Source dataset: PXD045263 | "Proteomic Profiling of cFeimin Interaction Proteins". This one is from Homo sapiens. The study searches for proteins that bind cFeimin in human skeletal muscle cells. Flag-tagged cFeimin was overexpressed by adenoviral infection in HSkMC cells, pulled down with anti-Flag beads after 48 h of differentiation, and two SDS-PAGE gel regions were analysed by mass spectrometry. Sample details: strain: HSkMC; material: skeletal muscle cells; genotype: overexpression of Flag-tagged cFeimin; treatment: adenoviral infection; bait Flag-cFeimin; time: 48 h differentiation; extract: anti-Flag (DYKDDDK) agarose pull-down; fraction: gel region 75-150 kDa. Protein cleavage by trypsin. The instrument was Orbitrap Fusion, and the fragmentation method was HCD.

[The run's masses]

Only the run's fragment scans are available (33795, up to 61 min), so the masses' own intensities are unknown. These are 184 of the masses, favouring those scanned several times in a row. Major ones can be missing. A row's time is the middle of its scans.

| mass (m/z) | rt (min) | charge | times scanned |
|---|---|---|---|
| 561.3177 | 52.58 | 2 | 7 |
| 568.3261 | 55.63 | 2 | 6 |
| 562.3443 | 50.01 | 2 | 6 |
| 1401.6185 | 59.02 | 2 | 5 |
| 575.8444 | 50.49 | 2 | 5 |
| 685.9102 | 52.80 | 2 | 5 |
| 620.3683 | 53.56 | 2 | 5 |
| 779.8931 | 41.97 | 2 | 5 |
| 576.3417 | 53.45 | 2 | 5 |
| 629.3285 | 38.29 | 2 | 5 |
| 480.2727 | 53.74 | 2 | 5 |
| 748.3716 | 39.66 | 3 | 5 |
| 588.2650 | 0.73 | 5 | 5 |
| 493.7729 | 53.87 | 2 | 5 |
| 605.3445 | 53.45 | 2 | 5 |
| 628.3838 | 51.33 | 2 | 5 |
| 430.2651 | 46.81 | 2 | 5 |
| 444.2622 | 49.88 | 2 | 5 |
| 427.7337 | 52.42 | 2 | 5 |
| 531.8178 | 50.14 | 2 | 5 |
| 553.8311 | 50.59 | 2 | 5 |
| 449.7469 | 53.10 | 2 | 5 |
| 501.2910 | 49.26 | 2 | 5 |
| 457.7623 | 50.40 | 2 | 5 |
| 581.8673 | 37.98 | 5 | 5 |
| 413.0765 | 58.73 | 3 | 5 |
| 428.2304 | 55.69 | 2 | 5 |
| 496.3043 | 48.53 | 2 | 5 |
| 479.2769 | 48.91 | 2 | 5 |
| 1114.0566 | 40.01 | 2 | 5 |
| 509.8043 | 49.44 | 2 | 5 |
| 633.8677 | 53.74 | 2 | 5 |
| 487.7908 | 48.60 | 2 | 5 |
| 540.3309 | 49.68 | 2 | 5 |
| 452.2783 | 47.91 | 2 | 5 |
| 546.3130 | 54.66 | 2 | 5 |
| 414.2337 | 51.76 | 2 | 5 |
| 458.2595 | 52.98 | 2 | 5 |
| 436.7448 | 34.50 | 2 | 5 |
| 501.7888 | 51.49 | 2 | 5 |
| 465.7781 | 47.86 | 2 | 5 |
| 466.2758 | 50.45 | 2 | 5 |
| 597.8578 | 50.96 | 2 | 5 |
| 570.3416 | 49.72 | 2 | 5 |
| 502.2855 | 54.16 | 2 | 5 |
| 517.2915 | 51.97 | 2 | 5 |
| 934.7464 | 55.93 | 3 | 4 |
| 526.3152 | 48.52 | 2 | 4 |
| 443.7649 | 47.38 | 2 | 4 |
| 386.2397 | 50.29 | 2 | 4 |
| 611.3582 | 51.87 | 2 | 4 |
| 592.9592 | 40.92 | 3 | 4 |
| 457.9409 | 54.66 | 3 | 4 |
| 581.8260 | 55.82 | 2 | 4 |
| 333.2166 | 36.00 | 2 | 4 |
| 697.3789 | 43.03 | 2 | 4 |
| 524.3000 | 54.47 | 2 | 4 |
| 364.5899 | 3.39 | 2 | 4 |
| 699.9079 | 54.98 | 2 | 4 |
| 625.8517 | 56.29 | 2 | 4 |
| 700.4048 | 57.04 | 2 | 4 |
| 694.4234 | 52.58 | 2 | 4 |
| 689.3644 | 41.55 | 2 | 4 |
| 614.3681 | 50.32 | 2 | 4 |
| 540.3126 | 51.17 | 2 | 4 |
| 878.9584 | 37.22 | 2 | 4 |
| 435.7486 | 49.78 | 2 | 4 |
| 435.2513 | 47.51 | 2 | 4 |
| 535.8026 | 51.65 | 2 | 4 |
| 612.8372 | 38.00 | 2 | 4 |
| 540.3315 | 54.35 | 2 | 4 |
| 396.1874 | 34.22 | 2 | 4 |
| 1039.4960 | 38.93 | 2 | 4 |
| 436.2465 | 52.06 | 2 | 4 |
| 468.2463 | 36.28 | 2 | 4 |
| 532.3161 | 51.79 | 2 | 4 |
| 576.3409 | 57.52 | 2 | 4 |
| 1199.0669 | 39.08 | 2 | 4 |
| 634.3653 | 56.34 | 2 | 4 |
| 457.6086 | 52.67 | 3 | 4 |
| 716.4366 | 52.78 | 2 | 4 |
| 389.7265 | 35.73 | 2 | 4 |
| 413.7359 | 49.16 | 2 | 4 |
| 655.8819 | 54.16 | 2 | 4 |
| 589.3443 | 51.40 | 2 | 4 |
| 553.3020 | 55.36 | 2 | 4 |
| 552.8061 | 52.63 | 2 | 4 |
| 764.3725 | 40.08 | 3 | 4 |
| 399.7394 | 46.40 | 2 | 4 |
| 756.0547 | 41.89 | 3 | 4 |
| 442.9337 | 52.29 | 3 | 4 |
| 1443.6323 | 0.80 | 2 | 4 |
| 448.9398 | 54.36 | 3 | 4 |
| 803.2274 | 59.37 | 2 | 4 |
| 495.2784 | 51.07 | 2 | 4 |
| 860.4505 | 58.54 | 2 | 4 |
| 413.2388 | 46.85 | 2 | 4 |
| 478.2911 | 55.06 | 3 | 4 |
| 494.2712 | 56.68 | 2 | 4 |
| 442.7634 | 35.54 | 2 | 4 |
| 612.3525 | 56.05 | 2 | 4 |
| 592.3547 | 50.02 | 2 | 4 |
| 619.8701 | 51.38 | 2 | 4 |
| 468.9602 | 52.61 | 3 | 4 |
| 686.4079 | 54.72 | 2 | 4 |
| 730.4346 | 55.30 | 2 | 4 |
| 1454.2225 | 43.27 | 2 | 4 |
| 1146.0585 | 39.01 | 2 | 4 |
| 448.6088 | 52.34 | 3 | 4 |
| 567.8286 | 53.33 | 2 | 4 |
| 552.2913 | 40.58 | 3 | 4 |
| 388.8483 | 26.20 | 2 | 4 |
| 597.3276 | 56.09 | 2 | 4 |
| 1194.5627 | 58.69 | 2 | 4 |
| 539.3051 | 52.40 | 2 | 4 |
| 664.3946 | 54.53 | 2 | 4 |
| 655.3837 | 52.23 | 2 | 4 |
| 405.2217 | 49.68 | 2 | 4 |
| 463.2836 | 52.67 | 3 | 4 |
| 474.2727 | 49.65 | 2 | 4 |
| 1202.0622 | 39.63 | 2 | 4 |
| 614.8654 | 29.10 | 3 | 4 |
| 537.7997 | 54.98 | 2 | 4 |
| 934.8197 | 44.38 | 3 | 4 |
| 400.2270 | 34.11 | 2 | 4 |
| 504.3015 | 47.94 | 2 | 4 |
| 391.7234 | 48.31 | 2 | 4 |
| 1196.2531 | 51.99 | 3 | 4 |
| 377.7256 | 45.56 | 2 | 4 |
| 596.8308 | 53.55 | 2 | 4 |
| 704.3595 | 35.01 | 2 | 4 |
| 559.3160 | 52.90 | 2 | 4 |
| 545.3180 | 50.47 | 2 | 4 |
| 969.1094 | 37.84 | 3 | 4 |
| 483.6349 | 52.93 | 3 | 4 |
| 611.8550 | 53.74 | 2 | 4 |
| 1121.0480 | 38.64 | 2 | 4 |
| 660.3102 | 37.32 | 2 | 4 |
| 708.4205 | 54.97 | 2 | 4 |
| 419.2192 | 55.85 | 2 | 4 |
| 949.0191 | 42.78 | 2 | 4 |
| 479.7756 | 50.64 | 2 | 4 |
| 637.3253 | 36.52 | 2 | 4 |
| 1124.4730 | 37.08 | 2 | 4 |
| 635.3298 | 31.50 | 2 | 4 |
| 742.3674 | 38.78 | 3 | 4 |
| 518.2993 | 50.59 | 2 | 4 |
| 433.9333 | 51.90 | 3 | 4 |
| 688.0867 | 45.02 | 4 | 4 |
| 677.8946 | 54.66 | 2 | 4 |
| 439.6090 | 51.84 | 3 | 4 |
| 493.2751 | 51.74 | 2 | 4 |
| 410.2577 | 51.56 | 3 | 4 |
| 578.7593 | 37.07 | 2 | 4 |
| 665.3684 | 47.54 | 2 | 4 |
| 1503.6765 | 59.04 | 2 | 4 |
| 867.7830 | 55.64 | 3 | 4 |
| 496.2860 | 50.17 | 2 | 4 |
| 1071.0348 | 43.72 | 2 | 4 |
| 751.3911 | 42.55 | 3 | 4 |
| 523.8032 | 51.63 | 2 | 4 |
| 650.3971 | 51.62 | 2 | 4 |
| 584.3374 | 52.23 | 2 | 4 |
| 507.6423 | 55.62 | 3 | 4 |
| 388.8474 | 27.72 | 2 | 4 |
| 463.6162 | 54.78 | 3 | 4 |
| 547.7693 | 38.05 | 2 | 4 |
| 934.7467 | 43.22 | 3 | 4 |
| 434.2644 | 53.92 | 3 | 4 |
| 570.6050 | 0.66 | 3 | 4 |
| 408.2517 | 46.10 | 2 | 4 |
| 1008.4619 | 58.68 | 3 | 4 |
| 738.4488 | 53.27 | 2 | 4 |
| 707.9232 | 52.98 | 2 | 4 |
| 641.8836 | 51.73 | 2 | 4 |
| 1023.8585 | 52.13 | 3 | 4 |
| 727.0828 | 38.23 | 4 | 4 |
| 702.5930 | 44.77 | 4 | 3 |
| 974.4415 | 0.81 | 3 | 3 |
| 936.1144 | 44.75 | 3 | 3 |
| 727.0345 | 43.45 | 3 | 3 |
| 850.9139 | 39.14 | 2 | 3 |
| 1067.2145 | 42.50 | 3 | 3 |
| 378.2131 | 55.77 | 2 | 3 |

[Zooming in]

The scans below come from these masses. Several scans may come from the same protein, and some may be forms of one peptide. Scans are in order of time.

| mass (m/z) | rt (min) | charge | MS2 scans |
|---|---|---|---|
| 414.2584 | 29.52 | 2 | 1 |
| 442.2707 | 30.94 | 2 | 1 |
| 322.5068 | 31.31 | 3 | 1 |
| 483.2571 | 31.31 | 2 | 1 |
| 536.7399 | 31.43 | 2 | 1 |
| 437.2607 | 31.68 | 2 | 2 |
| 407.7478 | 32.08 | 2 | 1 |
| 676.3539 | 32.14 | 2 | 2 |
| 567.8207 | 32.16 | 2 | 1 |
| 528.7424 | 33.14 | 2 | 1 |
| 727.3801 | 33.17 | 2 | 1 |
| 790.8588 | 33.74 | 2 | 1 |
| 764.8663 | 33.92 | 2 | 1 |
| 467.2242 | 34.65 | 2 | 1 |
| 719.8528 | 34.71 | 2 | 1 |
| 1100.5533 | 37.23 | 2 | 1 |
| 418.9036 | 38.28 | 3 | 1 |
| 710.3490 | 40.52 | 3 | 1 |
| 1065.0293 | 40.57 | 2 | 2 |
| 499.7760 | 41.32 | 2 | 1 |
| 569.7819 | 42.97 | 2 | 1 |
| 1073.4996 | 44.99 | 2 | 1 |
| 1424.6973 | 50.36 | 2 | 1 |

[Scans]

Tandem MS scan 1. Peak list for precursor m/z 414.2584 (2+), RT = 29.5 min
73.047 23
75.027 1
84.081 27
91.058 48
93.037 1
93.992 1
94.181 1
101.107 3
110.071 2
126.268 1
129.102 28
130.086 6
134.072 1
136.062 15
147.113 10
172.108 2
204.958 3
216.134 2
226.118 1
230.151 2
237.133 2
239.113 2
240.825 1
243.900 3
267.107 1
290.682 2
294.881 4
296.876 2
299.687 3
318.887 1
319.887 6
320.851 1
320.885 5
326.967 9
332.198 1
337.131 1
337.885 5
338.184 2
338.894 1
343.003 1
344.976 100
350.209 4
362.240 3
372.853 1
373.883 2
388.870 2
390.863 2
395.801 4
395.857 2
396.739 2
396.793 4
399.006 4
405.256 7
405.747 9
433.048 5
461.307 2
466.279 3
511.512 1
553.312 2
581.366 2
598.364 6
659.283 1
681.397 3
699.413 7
Candidate: KTHVSKK
Confidence: secure
Could also be: none found
Assignments:
147.11 → y1
362.24 → y3
461.31 → y4
598.36 → y5
299.69 → y5^2
699.41 → y6
350.21 → y6^2
230.15 → b2
466.28 → b4
553.31 → b5
681.40 → b6
129.10 → y1-H2O
130.09 → y1-NH3
290.68 → y5-H2O^2
332.20 → b6-H2O^2
101.11 → a1
405.26 → p-H2O^2
405.75 → p-NH3^2
84.08 → immonium K-NH3
110.07 → immonium H

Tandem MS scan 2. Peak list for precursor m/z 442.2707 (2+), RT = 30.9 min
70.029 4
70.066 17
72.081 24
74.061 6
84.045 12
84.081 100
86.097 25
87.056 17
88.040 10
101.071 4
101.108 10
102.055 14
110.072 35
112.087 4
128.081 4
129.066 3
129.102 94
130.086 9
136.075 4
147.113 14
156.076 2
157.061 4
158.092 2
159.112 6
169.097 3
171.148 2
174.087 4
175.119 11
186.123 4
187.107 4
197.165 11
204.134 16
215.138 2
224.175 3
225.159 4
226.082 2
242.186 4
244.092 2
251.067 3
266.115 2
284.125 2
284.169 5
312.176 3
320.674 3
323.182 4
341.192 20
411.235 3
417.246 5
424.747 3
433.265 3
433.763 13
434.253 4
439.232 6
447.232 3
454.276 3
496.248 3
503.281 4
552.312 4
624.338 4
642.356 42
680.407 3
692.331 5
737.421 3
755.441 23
Candidate: KLSTIHGK
Confidence: secure
Could also be: none found
Assignments:
147.11 → y1
204.13 → y2
341.19 → y3
454.28 → y4
642.36 → y6
755.44 → y7
242.19 → b2
680.41 → b6
129.10 → y1-H2O
130.09 → y1-NH3
186.12 → y2-H2O
187.11 → y2-NH3
323.18 → y3-H2O
224.18 → b2-H2O
225.16 → b2-NH3
101.11 → a1
433.27 → p-H2O^2
439.23 → internal-STIH
74.06 → immonium T
84.08 → immonium K-NH3
86.10 → immonium L/I
110.07 → immonium H

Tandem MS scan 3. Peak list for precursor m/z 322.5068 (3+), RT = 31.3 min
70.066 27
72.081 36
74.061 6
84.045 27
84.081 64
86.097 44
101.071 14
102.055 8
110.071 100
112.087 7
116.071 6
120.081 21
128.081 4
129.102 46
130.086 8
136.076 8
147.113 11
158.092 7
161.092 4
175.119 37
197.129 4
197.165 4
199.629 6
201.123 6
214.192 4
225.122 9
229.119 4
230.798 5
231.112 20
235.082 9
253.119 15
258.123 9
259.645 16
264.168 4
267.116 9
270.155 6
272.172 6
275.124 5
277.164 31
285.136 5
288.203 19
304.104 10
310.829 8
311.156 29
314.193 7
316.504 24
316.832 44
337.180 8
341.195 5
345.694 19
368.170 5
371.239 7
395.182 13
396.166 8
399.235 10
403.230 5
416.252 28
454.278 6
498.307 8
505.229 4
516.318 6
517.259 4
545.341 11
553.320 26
Candidate: QFHHQLR
Confidence: secure
Could also be: none found
Assignments:
175.12 → y1
288.20 → y2
553.32 → y4
277.16 → y4^2
345.69 → y5^2
230.80 → y5^3
158.09 → y1-NH3
399.24 → y3-NH3
337.18 → y5-NH3^2
258.12 → b2-H2O
395.18 → b3-H2O
396.17 → b3-NH3
267.12 → b4-NH3^2
101.07 → a1
316.50 → p-H2O^3
316.83 → p-NH3^3
275.12 → internal-HH
285.14 → internal-FH
84.05 → immonium Q-NH3
86.10 → immonium L/I
110.07 → immonium H
112.09 → immonium R-NH3
120.08 → immonium F

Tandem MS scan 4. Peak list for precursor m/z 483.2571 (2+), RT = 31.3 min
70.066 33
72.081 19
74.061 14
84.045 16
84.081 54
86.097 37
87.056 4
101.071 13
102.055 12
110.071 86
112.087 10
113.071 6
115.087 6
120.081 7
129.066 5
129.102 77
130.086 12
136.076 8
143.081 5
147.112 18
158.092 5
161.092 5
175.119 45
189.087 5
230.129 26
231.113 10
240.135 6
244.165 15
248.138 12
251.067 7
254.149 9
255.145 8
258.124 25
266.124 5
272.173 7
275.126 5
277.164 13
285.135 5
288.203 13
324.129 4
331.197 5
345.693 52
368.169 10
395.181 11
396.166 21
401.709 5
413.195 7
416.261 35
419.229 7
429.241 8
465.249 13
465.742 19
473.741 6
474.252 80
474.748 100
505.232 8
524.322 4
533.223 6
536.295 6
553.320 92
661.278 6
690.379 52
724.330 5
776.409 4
Same neutral mass as scan 3, in a different charge state and at about the same time. Shared peaks include that scan's y1, y2, y4, y4^2 and y5^2.
Candidate: QFHHQLR
Confidence: secure
Could also be: none found
Assignments:
175.12 → y1
288.20 → y2
416.26 → y3
553.32 → y4
277.16 → y4^2
690.38 → y5
345.69 → y5^2
419.23 → y6^2
413.20 → b3
158.09 → y1-NH3
536.30 → y4-NH3
258.12 → b2-H2O
395.18 → b3-H2O
396.17 → b3-NH3
533.22 → b4-NH3
661.28 → b5-NH3
101.07 → a1
248.14 → a2
474.25 → p-H2O^2
474.75 → p-NH3^2
266.12 → internal-HQ
275.13 → internal-HH
285.14 → internal-FH
84.05 → immonium Q-NH3
86.10 → immonium L/I
110.07 → immonium H
112.09 → immonium R-NH3
120.08 → immonium F

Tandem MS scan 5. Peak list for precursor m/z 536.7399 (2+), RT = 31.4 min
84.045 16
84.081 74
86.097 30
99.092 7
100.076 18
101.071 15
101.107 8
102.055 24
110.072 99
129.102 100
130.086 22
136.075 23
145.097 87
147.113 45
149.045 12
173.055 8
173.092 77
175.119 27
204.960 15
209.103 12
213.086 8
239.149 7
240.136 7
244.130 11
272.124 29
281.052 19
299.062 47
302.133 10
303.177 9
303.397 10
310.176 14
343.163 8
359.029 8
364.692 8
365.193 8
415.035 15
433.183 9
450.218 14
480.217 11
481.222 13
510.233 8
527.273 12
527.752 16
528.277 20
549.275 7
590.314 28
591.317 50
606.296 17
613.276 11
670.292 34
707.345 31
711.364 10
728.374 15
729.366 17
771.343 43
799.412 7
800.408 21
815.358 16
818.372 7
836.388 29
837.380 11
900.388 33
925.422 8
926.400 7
Candidate: TAETGYM(+15.99)QR
Confidence: secure
Could also be: none found
Assignments:
175.12 → y1
303.18 → y2
613.28 → y4
670.29 → y5
771.34 → y6
900.39 → y7
173.09 → b2
302.13 → b3
433.18 → y3-NH3
549.28 → y4-CH4SO
606.30 → y5-CH4SO
707.35 → y6-CH4SO
836.39 → y7-CH4SO
145.10 → a2
84.05 → immonium E-H2O
101.07 → immonium Q
102.06 → immonium E
136.08 → immonium Y

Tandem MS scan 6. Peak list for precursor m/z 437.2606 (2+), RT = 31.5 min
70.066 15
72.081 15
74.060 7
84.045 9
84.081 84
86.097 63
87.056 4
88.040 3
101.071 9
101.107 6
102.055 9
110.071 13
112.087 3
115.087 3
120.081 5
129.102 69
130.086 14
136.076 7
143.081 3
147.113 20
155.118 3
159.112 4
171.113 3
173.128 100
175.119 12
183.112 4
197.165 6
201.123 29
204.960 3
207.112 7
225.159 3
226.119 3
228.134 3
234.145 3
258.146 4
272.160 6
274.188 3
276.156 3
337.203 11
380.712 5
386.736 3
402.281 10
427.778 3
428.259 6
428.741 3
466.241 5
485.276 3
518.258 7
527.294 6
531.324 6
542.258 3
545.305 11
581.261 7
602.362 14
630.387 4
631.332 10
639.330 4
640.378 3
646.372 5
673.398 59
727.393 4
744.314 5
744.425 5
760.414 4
Candidate: TVAAEVRK
Confidence: secure
Could also be: none found
Assignments:
147.11 → y1
402.28 → y3
531.32 → y4
602.36 → y5
673.40 → y6
337.20 → y6^2
386.74 → y7^2
201.12 → b2
272.16 → b3
129.10 → y1-H2O
130.09 → y1-NH3
183.11 → b2-H2O
74.06 → a1
173.13 → a2
428.26 → p-H2O^2
115.09 → internal-AA-CO
143.08 → internal-AA
171.11 → internal-VA
72.08 → immonium V
84.05 → immonium E-H2O
84.08 → immonium K-NH3
101.11 → immonium K
102.06 → immonium E
112.09 → immonium R-NH3

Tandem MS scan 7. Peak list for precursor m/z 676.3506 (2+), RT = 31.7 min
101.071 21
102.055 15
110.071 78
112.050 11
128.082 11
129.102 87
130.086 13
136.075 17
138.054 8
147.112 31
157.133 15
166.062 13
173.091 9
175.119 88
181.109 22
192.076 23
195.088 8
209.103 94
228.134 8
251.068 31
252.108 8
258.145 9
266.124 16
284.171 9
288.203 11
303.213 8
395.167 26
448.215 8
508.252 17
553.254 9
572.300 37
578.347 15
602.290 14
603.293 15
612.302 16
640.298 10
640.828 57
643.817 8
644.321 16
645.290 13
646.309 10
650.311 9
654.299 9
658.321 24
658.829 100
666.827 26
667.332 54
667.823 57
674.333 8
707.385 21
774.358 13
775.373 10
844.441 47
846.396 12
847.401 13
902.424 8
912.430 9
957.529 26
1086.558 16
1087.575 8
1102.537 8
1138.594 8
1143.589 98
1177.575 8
Candidate: AHGELHEQFKR
Confidence: secure
Could also be: none found
Assignments:
175.12 → y1
303.21 → y2
578.35 → y4
707.39 → y5
844.44 → y6
957.53 → y7
1086.56 → y8
1143.59 → y9
572.30 → y9^2
640.83 → y10^2
209.10 → b2
266.12 → b3
395.17 → b4
508.25 → b5
774.36 → b7
1177.58 → b10
181.11 → a2
195.09 → internal-HG
101.07 → immonium Q
102.06 → immonium E
110.07 → immonium H

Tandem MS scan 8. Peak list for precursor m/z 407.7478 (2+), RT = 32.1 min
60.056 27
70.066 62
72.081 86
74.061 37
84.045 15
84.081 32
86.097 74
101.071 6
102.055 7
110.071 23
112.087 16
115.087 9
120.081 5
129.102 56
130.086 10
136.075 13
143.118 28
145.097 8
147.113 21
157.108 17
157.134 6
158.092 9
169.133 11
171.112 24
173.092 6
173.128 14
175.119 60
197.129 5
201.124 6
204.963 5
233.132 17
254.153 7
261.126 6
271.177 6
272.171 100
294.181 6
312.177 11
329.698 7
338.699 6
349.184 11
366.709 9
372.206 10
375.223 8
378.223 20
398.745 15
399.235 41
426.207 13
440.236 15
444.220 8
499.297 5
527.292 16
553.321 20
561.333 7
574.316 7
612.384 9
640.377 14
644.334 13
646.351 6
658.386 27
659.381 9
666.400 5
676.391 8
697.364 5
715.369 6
Candidate: RPSSVLR
Confidence: probable
Could also be: none found
Assignments:
175.12 → y1
561.33 → y5
658.39 → y6
329.70 → y6^2
527.29 → b5
640.38 → b6
157.11 → y1-H2O
158.09 → y1-NH3
271.18 → y2-NH3
312.18 → b6-NH3^2
499.30 → a5
612.38 → a6
398.75 → p-H2O^2
399.24 → p-NH3^2
70.07 → immonium P
72.08 → immonium V
86.10 → immonium L/I
112.09 → immonium R-NH3

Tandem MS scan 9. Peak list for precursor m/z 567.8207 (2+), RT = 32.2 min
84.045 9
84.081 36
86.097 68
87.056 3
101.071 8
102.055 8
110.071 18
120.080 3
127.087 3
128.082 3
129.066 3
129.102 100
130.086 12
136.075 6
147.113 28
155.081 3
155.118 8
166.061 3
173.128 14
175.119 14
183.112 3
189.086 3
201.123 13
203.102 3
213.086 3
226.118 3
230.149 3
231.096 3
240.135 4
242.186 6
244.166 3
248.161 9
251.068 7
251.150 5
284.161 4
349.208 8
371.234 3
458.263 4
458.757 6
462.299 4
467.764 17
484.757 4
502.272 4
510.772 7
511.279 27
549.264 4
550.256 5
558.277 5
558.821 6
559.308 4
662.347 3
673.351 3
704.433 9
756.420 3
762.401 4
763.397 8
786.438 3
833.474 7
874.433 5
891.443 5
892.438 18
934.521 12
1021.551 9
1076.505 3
Candidate: LSTENKITTK
Confidence: secure
Could also be: none found
Assignments:
147.11 → y1
248.16 → y2
349.21 → y3
462.30 → y4
704.43 → y6
833.47 → y7
934.52 → y8
467.76 → y8^2
1021.55 → y9
511.28 → y9^2
201.12 → b2
673.35 → b6
786.44 → b7
129.10 → y1-H2O
130.09 → y1-NH3
230.15 → y2-H2O
458.76 → y8-H2O^2
502.27 → y9-H2O^2
183.11 → b2-H2O
284.16 → b3-H2O
173.13 → a2
558.82 → p-H2O^2
559.31 → p-NH3^2
189.09 → internal-ST
203.10 → internal-TT
213.09 → internal-TE-H2O
231.10 → internal-TE
242.19 → internal-KI
84.05 → immonium E-H2O
84.08 → immonium K-NH3
86.10 → immonium L/I
87.06 → immonium N
102.06 → immonium E

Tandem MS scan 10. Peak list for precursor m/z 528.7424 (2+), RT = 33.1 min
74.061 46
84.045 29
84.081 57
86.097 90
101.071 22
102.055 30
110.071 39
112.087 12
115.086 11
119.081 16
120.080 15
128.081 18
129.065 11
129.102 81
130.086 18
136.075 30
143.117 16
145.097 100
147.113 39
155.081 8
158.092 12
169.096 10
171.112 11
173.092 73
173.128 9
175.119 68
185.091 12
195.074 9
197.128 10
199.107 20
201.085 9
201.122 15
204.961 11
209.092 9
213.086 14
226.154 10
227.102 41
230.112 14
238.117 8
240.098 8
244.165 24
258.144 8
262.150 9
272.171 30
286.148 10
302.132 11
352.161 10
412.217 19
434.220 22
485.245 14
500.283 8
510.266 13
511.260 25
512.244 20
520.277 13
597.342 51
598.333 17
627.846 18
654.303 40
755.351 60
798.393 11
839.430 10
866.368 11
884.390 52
Relative to scan 5, this peptide measures about 16.00 Da lighter. Shared peaks include scan 5's b2, b3 and y1. Shifted by that mass: that scan's y5 to 654.30, y6 to 755.35, y7 to 884.39.
Candidate: TAETGYMQR
Confidence: secure
Could also be: none found
Assignments:
175.12 → y1
434.22 → y3
654.30 → y5
755.35 → y6
884.39 → y7
173.09 → b2
302.13 → b3
158.09 → y1-NH3
286.15 → y2-NH3
155.08 → b2-H2O
74.06 → a1
145.10 → a2
84.05 → immonium E-H2O
101.07 → immonium Q
102.06 → immonium E
112.09 → immonium R-NH3
136.08 → immonium Y

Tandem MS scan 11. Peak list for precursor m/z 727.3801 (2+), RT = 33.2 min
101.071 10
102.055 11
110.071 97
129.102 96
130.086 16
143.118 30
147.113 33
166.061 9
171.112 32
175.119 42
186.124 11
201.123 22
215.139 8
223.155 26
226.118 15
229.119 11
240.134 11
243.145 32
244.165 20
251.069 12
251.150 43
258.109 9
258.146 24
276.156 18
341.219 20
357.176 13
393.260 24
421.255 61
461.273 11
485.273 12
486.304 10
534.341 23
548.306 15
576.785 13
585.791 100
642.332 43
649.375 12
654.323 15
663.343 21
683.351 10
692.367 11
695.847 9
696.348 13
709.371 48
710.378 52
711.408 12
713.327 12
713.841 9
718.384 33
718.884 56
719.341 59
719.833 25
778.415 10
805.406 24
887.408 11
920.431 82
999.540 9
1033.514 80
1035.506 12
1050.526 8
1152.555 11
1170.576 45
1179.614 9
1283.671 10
Candidate: AVIHIDEQSGKEK
Confidence: probable
Could also be: none found
Assignments:
147.11 → y1
276.16 → y2
461.27 → y4
548.31 → y5
805.41 → y7
920.43 → y8
1033.51 → y9
1170.58 → y10
585.79 → y10^2
1283.67 → y11
642.33 → y11^2
171.11 → b2
421.26 → b4
534.34 → b5
649.38 → b6
778.42 → b7
1050.53 → b10
654.32 → b12^2
129.10 → y1-H2O
130.09 → y1-NH3
258.15 → y2-H2O
1152.56 → y10-H2O
576.79 → y10-H2O^2
683.35 → y12-NH3^2
143.12 → a2
393.26 → a4
718.38 → p-H2O^2
718.88 → p-NH3^2
186.12 → internal-GK
201.12 → internal-ID-CO
223.16 → internal-IH-CO
229.12 → internal-ID
251.15 → internal-IH
258.11 → internal-EQ
101.07 → immonium Q
102.06 → immonium E
110.07 → immonium H

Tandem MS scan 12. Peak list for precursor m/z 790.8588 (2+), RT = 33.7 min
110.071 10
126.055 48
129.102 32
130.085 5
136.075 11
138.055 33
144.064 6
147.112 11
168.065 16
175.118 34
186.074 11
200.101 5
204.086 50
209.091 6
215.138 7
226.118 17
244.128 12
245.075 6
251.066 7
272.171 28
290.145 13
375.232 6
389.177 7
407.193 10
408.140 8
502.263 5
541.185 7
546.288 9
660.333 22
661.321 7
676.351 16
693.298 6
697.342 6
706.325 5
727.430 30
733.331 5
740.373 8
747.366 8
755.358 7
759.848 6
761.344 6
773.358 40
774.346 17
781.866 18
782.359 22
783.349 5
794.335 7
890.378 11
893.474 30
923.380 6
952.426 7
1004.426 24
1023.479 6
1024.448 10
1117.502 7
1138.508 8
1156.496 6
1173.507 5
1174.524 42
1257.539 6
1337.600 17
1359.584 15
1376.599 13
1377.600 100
Candidate: DKYGINDN(+0.98)GTTEPR
Confidence: probable
Could also be: none found
Assignments:
175.12 → y1
272.17 → y2
502.26 → y4
660.33 → y6
890.38 → y8
1004.43 → y9
1117.50 → y10
1174.52 → y11
1337.60 → y12
244.13 → b2
407.19 → b3
226.12 → b2-H2O
389.18 → b3-H2O
781.87 → p-H2O^2
782.36 → p-NH3^2
136.08 → immonium Y

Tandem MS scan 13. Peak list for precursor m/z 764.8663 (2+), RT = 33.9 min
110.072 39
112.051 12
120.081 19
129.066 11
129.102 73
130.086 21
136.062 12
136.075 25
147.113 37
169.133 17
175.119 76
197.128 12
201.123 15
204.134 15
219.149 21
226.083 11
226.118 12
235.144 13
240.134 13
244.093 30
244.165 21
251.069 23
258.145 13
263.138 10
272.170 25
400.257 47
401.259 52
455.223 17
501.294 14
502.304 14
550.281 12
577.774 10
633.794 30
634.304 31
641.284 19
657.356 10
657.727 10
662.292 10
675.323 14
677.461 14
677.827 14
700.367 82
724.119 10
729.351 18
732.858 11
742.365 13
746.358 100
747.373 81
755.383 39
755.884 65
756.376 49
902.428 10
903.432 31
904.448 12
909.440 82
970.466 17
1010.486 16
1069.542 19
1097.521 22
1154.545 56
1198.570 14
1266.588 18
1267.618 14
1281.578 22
Candidate: SSSLGSTPHEELER
Confidence: secure
Could also be: none found
Assignments:
175.12 → y1
675.32 → y5
909.44 → y7
455.22 → y7^2
1010.49 → y8
1097.52 → y9
1154.55 → y10
577.77 → y10^2
1267.62 → y11
677.83 → y12^2
244.09 → b3-H2O
240.13 → internal-SLG-H2O
258.15 → internal-SLG
110.07 → immonium H

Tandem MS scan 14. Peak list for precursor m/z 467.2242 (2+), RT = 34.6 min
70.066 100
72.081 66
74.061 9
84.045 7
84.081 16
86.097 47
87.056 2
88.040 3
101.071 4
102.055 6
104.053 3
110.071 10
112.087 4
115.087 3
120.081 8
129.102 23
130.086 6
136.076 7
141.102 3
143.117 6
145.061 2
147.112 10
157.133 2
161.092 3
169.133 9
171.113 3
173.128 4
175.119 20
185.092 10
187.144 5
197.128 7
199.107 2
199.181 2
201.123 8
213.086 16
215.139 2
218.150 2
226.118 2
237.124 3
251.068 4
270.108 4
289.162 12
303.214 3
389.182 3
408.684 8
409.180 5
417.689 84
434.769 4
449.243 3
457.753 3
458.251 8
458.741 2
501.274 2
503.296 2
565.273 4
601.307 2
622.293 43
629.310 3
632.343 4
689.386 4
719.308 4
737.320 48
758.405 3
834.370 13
Candidate: VPDGFENR
Confidence: secure
Could also be: none found
Assignments:
175.12 → y1
289.16 → y2
565.27 → y4
622.29 → y5
737.32 → y6
834.37 → y7
417.69 → y7^2
197.13 → b2
719.31 → y6-H2O
408.68 → y7-H2O^2
409.18 → y7-NH3^2
169.13 → a2
185.09 → internal-PD-CO
213.09 → internal-PD
270.11 → internal-PDG
70.07 → immonium P
72.08 → immonium V
84.05 → immonium E-H2O
87.06 → immonium N
88.04 → immonium D
102.06 → immonium E
112.09 → immonium R-NH3
120.08 → immonium F

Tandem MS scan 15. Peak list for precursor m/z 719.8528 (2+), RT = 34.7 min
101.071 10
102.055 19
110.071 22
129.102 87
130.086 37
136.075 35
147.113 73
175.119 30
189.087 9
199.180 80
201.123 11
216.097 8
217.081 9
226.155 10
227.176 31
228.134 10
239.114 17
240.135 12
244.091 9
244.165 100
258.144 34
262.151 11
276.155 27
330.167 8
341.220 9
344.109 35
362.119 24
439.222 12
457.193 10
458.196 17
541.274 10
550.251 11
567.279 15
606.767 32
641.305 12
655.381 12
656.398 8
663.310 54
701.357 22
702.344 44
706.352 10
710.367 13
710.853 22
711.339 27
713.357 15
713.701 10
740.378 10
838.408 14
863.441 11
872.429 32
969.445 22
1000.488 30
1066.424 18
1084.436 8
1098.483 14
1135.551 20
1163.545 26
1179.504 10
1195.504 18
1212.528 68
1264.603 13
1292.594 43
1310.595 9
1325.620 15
Candidate: ILNEMRDQYEK
Confidence: secure
Could also be: none found
Assignments:
147.11 → y1
276.16 → y2
439.22 → y3
567.28 → y4
838.41 → y6
969.45 → y7
1098.48 → y8
1212.53 → y9
606.77 → y9^2
1325.62 → y10
663.31 → y10^2
227.18 → b2
341.22 → b3
872.43 → b7
1000.49 → b8
1163.55 → b9
1292.59 → b10
129.10 → y1-H2O
130.09 → y1-NH3
258.14 → y2-H2O
550.25 → y4-NH3
1195.50 → y9-NH3
740.38 → b6-NH3
199.18 → a2
1135.55 → a9
1264.60 → a10
710.85 → p-H2O^2
711.34 → p-NH3^2
216.10 → internal-NE-CO
228.13 → internal-LN
244.09 → internal-NE
101.07 → immonium Q
102.06 → immonium E
136.08 → immonium Y

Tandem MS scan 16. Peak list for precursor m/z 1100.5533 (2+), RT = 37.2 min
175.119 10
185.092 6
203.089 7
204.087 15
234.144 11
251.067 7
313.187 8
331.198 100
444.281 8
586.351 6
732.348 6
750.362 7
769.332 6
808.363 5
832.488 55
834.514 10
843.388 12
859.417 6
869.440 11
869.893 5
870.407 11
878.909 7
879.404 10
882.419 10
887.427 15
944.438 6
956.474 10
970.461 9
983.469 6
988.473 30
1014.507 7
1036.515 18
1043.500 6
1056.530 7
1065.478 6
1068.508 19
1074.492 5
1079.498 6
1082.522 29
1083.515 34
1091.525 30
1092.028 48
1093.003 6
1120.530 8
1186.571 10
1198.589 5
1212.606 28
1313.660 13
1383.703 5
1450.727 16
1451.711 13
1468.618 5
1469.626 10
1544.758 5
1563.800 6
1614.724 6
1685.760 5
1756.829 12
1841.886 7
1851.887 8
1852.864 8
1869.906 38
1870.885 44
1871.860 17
Candidate: SPSTTYLHTPTPSEDAAIPSK
Confidence: probable
Could also be: none found
Assignments:
234.14 → y2
331.20 → y3
444.28 → y4
586.35 → y6
1014.51 → y10
1212.61 → y12
1313.66 → y13
1450.73 → y14
1563.80 → y15
185.09 → b2
750.36 → b7
887.43 → b8
988.47 → b9
1186.57 → b11
1614.72 → b15
1685.76 → b16
843.39 → b16^2
878.91 → b17^2
1869.91 → b18
313.19 → y3-H2O
956.47 → y18-NH3^2
732.35 → b7-H2O
970.46 → b9-H2O
869.89 → b17-H2O^2
1851.89 → b18-H2O
1841.89 → a18
1091.53 → p-H2O^2
1092.03 → p-NH3^2
879.40 → b17^2 isotope

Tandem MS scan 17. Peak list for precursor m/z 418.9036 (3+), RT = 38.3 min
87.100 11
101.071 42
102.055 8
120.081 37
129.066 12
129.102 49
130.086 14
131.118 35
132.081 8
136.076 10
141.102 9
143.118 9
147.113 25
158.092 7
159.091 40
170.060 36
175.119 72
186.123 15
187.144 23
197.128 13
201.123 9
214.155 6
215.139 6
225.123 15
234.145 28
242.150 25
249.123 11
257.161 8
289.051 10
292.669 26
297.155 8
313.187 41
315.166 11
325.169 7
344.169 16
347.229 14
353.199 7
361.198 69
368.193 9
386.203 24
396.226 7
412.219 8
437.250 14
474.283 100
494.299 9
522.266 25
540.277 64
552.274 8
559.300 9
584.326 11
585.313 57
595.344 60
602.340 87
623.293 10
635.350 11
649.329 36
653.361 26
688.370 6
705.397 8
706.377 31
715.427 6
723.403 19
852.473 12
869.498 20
Candidate: AGKEPGLQIWR
Confidence: secure
Could also be: none found
Assignments:
175.12 → y1
361.20 → y2
474.28 → y3
602.34 → y4
715.43 → y5
869.50 → y7
129.07 → b2
257.16 → b3
386.20 → b4
540.28 → b6
653.36 → b7
158.09 → y1-NH3
344.17 → y2-NH3
585.31 → y4-NH3
852.47 → y7-NH3
120.08 → b3-H2O^2
368.19 → b4-H2O
522.27 → b6-H2O
635.35 → b7-H2O
101.07 → a2
186.12 → internal-GK
214.16 → internal-LQ-CO
242.15 → internal-LQ
297.16 → internal-GKE-H2O
315.17 → internal-GKE
396.23 → internal-PGLQ
412.22 → internal-GKEP
102.06 → immonium E
159.09 → immonium W

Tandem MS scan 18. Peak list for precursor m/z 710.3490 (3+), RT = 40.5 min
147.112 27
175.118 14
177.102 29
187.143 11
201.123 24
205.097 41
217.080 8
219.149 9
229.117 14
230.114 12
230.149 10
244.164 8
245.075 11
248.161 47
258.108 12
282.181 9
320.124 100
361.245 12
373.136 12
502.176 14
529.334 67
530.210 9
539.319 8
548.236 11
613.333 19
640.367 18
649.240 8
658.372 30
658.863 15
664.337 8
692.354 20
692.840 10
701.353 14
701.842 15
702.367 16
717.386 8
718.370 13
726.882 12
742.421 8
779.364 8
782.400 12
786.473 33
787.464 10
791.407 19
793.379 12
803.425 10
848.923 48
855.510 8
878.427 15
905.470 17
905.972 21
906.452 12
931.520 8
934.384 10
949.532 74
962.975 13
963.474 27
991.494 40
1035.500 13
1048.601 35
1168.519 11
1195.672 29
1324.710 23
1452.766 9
Candidate: FGDLDEQEFVYKEPAITK
Confidence: secure
Could also be: none found
Assignments:
147.11 → y1
248.16 → y2
361.25 → y3
529.33 → y5
658.37 → y6
786.47 → y7
949.53 → y8
1048.60 → y9
1195.67 → y10
1324.71 → y11
1452.77 → y12
726.88 → y12^2
791.41 → y13^2
848.92 → y14^2
905.47 → y15^2
962.98 → y16^2
991.49 → y17^2
205.10 → b2
320.12 → b3
548.24 → b5
934.38 → b8
230.15 → y2-H2O
640.37 → y6-H2O
931.52 → y8-H2O
718.37 → y12-NH3^2
782.40 → y13-H2O^2
177.10 → a2
201.12 → internal-DL-CO
217.08 → internal-DE-CO
229.12 → internal-DL
230.11 → internal-EQ-CO
245.08 → internal-DE
258.11 → internal-EQ
282.18 → internal-PAI
373.14 → internal-DEQ
502.18 → internal-DEQE
905.97 → y15^2 isotope
963.47 → y16^2 isotope

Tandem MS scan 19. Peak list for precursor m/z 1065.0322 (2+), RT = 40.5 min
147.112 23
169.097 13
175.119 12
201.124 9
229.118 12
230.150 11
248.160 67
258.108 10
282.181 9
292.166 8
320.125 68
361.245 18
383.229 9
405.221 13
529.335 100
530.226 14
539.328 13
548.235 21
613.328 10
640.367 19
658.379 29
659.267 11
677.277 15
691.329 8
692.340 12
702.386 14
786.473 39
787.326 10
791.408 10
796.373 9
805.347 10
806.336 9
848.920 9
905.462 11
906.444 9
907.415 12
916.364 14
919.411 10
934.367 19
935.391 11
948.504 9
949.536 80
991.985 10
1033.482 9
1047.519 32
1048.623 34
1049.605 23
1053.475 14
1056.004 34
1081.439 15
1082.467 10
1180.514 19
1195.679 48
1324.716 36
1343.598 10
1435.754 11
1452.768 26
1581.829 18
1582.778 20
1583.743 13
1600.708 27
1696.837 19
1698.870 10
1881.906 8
Same neutral mass as scan 18, in a different charge state and at about the same time. Shared peaks include that scan's y8, y9, y10, y11, y12, y13^2, y14^2 and y15^2.
Candidate: FGDLDEQEFVYKEPAITK
Confidence: secure
Could also be: none found
Assignments:
147.11 → y1
248.16 → y2
361.25 → y3
529.34 → y5
658.38 → y6
786.47 → y7
949.54 → y8
1048.62 → y9
1195.68 → y10
1324.72 → y11
1452.77 → y12
1581.83 → y13
791.41 → y13^2
1696.84 → y14
848.92 → y14^2
905.46 → y15^2
320.13 → b3
548.24 → b5
677.28 → b6
805.35 → b7
934.37 → b8
1081.44 → b9
1180.51 → b10
1343.60 → b11
1600.71 → b13
1881.91 → b16
991.99 → b17^2
230.15 → y2-H2O
640.37 → y6-H2O
1435.75 → y12-NH3
530.23 → b5-H2O
659.27 → b6-H2O
787.33 → b7-H2O
916.36 → b8-H2O
1056.00 → p-H2O^2
169.10 → internal-PA
201.12 → internal-DL-CO
229.12 → internal-DL
258.11 → internal-EQ
282.18 → internal-PAI
292.17 → internal-YK
383.23 → internal-PAIT

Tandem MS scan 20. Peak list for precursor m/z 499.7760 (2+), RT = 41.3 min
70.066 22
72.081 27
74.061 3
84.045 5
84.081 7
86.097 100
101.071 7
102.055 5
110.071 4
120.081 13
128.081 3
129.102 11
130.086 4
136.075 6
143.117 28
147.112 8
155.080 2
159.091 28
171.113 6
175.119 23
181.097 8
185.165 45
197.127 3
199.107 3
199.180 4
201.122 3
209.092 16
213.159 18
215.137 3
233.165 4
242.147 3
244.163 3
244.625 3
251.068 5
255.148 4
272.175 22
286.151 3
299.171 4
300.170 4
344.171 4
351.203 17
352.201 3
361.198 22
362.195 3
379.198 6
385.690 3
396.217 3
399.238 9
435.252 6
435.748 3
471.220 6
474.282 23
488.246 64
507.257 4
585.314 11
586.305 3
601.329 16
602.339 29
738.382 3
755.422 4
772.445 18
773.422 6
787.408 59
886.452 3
Compared with scan 17, the neutral mass is about 256.15 Da lighter. Shared peaks include that scan's y1, y2, y3 and y4.
Candidate: EPGLQIWR
Confidence: probable
Could also be: none found
Assignments:
175.12 → y1
361.20 → y2
474.28 → y3
602.34 → y4
772.45 → y6
435.25 → y7^2
344.17 → y2-NH3
585.31 → y4-NH3
755.42 → y6-NH3
209.09 → b2-H2O
379.20 → b4-H2O
507.26 → b5-H2O
102.06 → a1
199.11 → a2
143.12 → internal-GL-CO
155.08 → internal-PG
171.11 → internal-GL
242.15 → internal-LQ
272.18 → internal-IW-CO
299.17 → internal-GLQ
300.17 → internal-IW
70.07 → immonium P
84.05 → immonium E-H2O
86.10 → immonium L/I
101.07 → immonium Q
159.09 → immonium W

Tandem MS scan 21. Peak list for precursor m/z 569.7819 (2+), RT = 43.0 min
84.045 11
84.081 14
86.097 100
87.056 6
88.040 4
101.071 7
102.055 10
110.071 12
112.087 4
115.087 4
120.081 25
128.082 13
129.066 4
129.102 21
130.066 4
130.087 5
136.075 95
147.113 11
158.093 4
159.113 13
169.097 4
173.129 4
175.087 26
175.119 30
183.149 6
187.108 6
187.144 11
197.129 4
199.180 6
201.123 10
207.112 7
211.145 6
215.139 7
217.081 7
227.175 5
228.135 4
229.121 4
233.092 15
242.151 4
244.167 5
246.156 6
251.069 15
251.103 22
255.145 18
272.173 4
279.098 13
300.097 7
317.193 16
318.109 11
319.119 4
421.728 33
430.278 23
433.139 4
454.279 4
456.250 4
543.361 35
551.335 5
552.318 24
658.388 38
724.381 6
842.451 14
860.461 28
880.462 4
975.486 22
Candidate: YDW(+15.99)DLLAAR
Confidence: probable
Could also be: none found
Assignments:
175.12 → y1
246.16 → y2
317.19 → y3
430.28 → y4
543.36 → y5
658.39 → y6
860.46 → y7
975.49 → y8
279.10 → b2
158.09 → y1-NH3
842.45 → y7-H2O
421.73 → y7-H2O^2
251.10 → a2
199.18 → internal-LL-CO
227.18 → internal-LL
318.11 → internal-DW(+15.99)
86.10 → immonium L/I
88.04 → immonium D
112.09 → immonium R-NH3
136.08 → immonium Y

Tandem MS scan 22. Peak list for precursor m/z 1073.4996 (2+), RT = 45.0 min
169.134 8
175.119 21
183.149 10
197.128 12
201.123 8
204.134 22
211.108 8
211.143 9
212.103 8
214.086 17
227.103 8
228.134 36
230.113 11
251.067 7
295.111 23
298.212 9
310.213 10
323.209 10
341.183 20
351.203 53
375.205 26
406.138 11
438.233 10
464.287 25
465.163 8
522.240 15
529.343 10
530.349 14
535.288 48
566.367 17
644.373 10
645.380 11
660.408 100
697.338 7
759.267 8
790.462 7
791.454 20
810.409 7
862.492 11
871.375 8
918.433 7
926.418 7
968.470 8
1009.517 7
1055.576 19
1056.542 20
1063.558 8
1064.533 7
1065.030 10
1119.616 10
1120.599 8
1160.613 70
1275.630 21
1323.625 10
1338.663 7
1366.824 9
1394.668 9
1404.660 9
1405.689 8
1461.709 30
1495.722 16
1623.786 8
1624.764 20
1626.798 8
Candidate: VQFM(+15.99)YGEDPSNAMPVIFGK
Confidence: secure
Could also be: none found
Assignments:
204.13 → y2
351.20 → y3
464.29 → y4
660.41 → y6
791.45 → y7
862.49 → y8
1063.56 → y10
1160.61 → y11
1275.63 → y12
1461.71 → y14
1624.76 → y15
228.13 → b2
375.21 → b3
522.24 → b4
871.38 → b7
211.11 → b2-NH3
169.13 → internal-PV-CO
197.13 → internal-PV
295.11 → internal-FM(+15.99)
310.21 → internal-PVI
465.16 → internal-YGED

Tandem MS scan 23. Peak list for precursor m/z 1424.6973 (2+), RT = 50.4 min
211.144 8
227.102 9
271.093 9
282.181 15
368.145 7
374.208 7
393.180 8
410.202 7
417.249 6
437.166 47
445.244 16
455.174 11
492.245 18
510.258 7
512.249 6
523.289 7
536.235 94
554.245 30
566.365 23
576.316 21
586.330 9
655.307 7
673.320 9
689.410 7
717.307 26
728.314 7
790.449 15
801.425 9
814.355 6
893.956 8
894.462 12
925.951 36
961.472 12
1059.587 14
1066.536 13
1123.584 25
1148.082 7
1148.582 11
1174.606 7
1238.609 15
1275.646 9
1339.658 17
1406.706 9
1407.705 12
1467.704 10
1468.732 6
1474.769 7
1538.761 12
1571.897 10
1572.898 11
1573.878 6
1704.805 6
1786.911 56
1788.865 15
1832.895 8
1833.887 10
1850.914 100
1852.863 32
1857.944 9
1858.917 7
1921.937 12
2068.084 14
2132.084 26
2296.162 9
Candidate: no confident match

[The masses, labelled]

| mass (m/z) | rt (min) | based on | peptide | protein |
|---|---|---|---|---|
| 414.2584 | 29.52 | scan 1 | KTHVSKK | ESYT2 |
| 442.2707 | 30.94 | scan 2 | KLSTIHGK | DOCK7 |
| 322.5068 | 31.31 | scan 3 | QFHHQLR | EIF3CL (or a close relative) |
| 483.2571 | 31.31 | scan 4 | QFHHQLR | EIF3CL (or a close relative) |
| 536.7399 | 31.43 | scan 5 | TAETGYM(+15.99)QR | POLR3A |
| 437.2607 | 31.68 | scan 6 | TVAAEVRK | DOCK7 (or a close relative) |
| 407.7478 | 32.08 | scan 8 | RPSSVLR | DOCK7 (or a close relative) |
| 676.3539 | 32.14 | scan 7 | AHGELHEQFKR | DOCK7 |
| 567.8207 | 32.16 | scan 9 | LSTENKITTK | NCAPH |
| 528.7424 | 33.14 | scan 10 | TAETGYMQR | POLR3A |
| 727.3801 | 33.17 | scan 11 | AVIHIDEQSGKEK | POLR3A |
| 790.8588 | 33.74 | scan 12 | DKYGINDN(+0.98)GTTEPR | POLR3A |
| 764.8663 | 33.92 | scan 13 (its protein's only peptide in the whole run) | SSSLGSTPHEELER | EIF4ENIF1 (rests on one peptide) |
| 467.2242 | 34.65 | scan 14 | VPDGFENR | POLR3A |
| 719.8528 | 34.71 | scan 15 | ILNEMRDQYEK | KRT14 (or a close relative), a contaminant |
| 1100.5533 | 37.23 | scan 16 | SPSTTYLHTPTPSEDAAIPSK | CHAF1A |
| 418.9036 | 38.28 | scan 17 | AGKEPGLQIWR | GSN |
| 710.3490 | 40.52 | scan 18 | FGDLDEQEFVYKEPAITK | DOCK7 (or a close relative) |
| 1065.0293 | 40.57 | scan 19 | FGDLDEQEFVYKEPAITK | DOCK7 (or a close relative) |
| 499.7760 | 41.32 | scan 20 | EPGLQIWR | GSN |
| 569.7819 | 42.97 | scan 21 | YDW(+15.99)DLLAAR | EFTUD2 |
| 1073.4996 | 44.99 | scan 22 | VQFM(+15.99)YGEDPSNAMPVIFGK | DOCK7 |
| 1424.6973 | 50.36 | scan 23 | unknown | - |

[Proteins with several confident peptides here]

- Scans 2, 6, 7, 8, 18, 19 and 22: 6 peptides of Dedicator of cytokinesis protein 7 (DOCK7, Q96N67). These scans cover residues 14-21, 494-500, 587-605, 1813-1820, 1852-1869 and 1953-1963 of its 2140 residues. 3 of the peptides could also come from a close relative.
- Scans 5, 10, 11, 12 and 14: 4 peptides of DNA-directed RNA polymerase III subunit RPC1 (POLR3A, O14802). These scans cover residues 809-816, 865-873, 985-998 and 1210-1222 of its 1390 residues.
- Scans 17 and 20: 2 peptides of Gelsolin (GSN, P06396). These scans cover residues 62-72 of its 782 residues.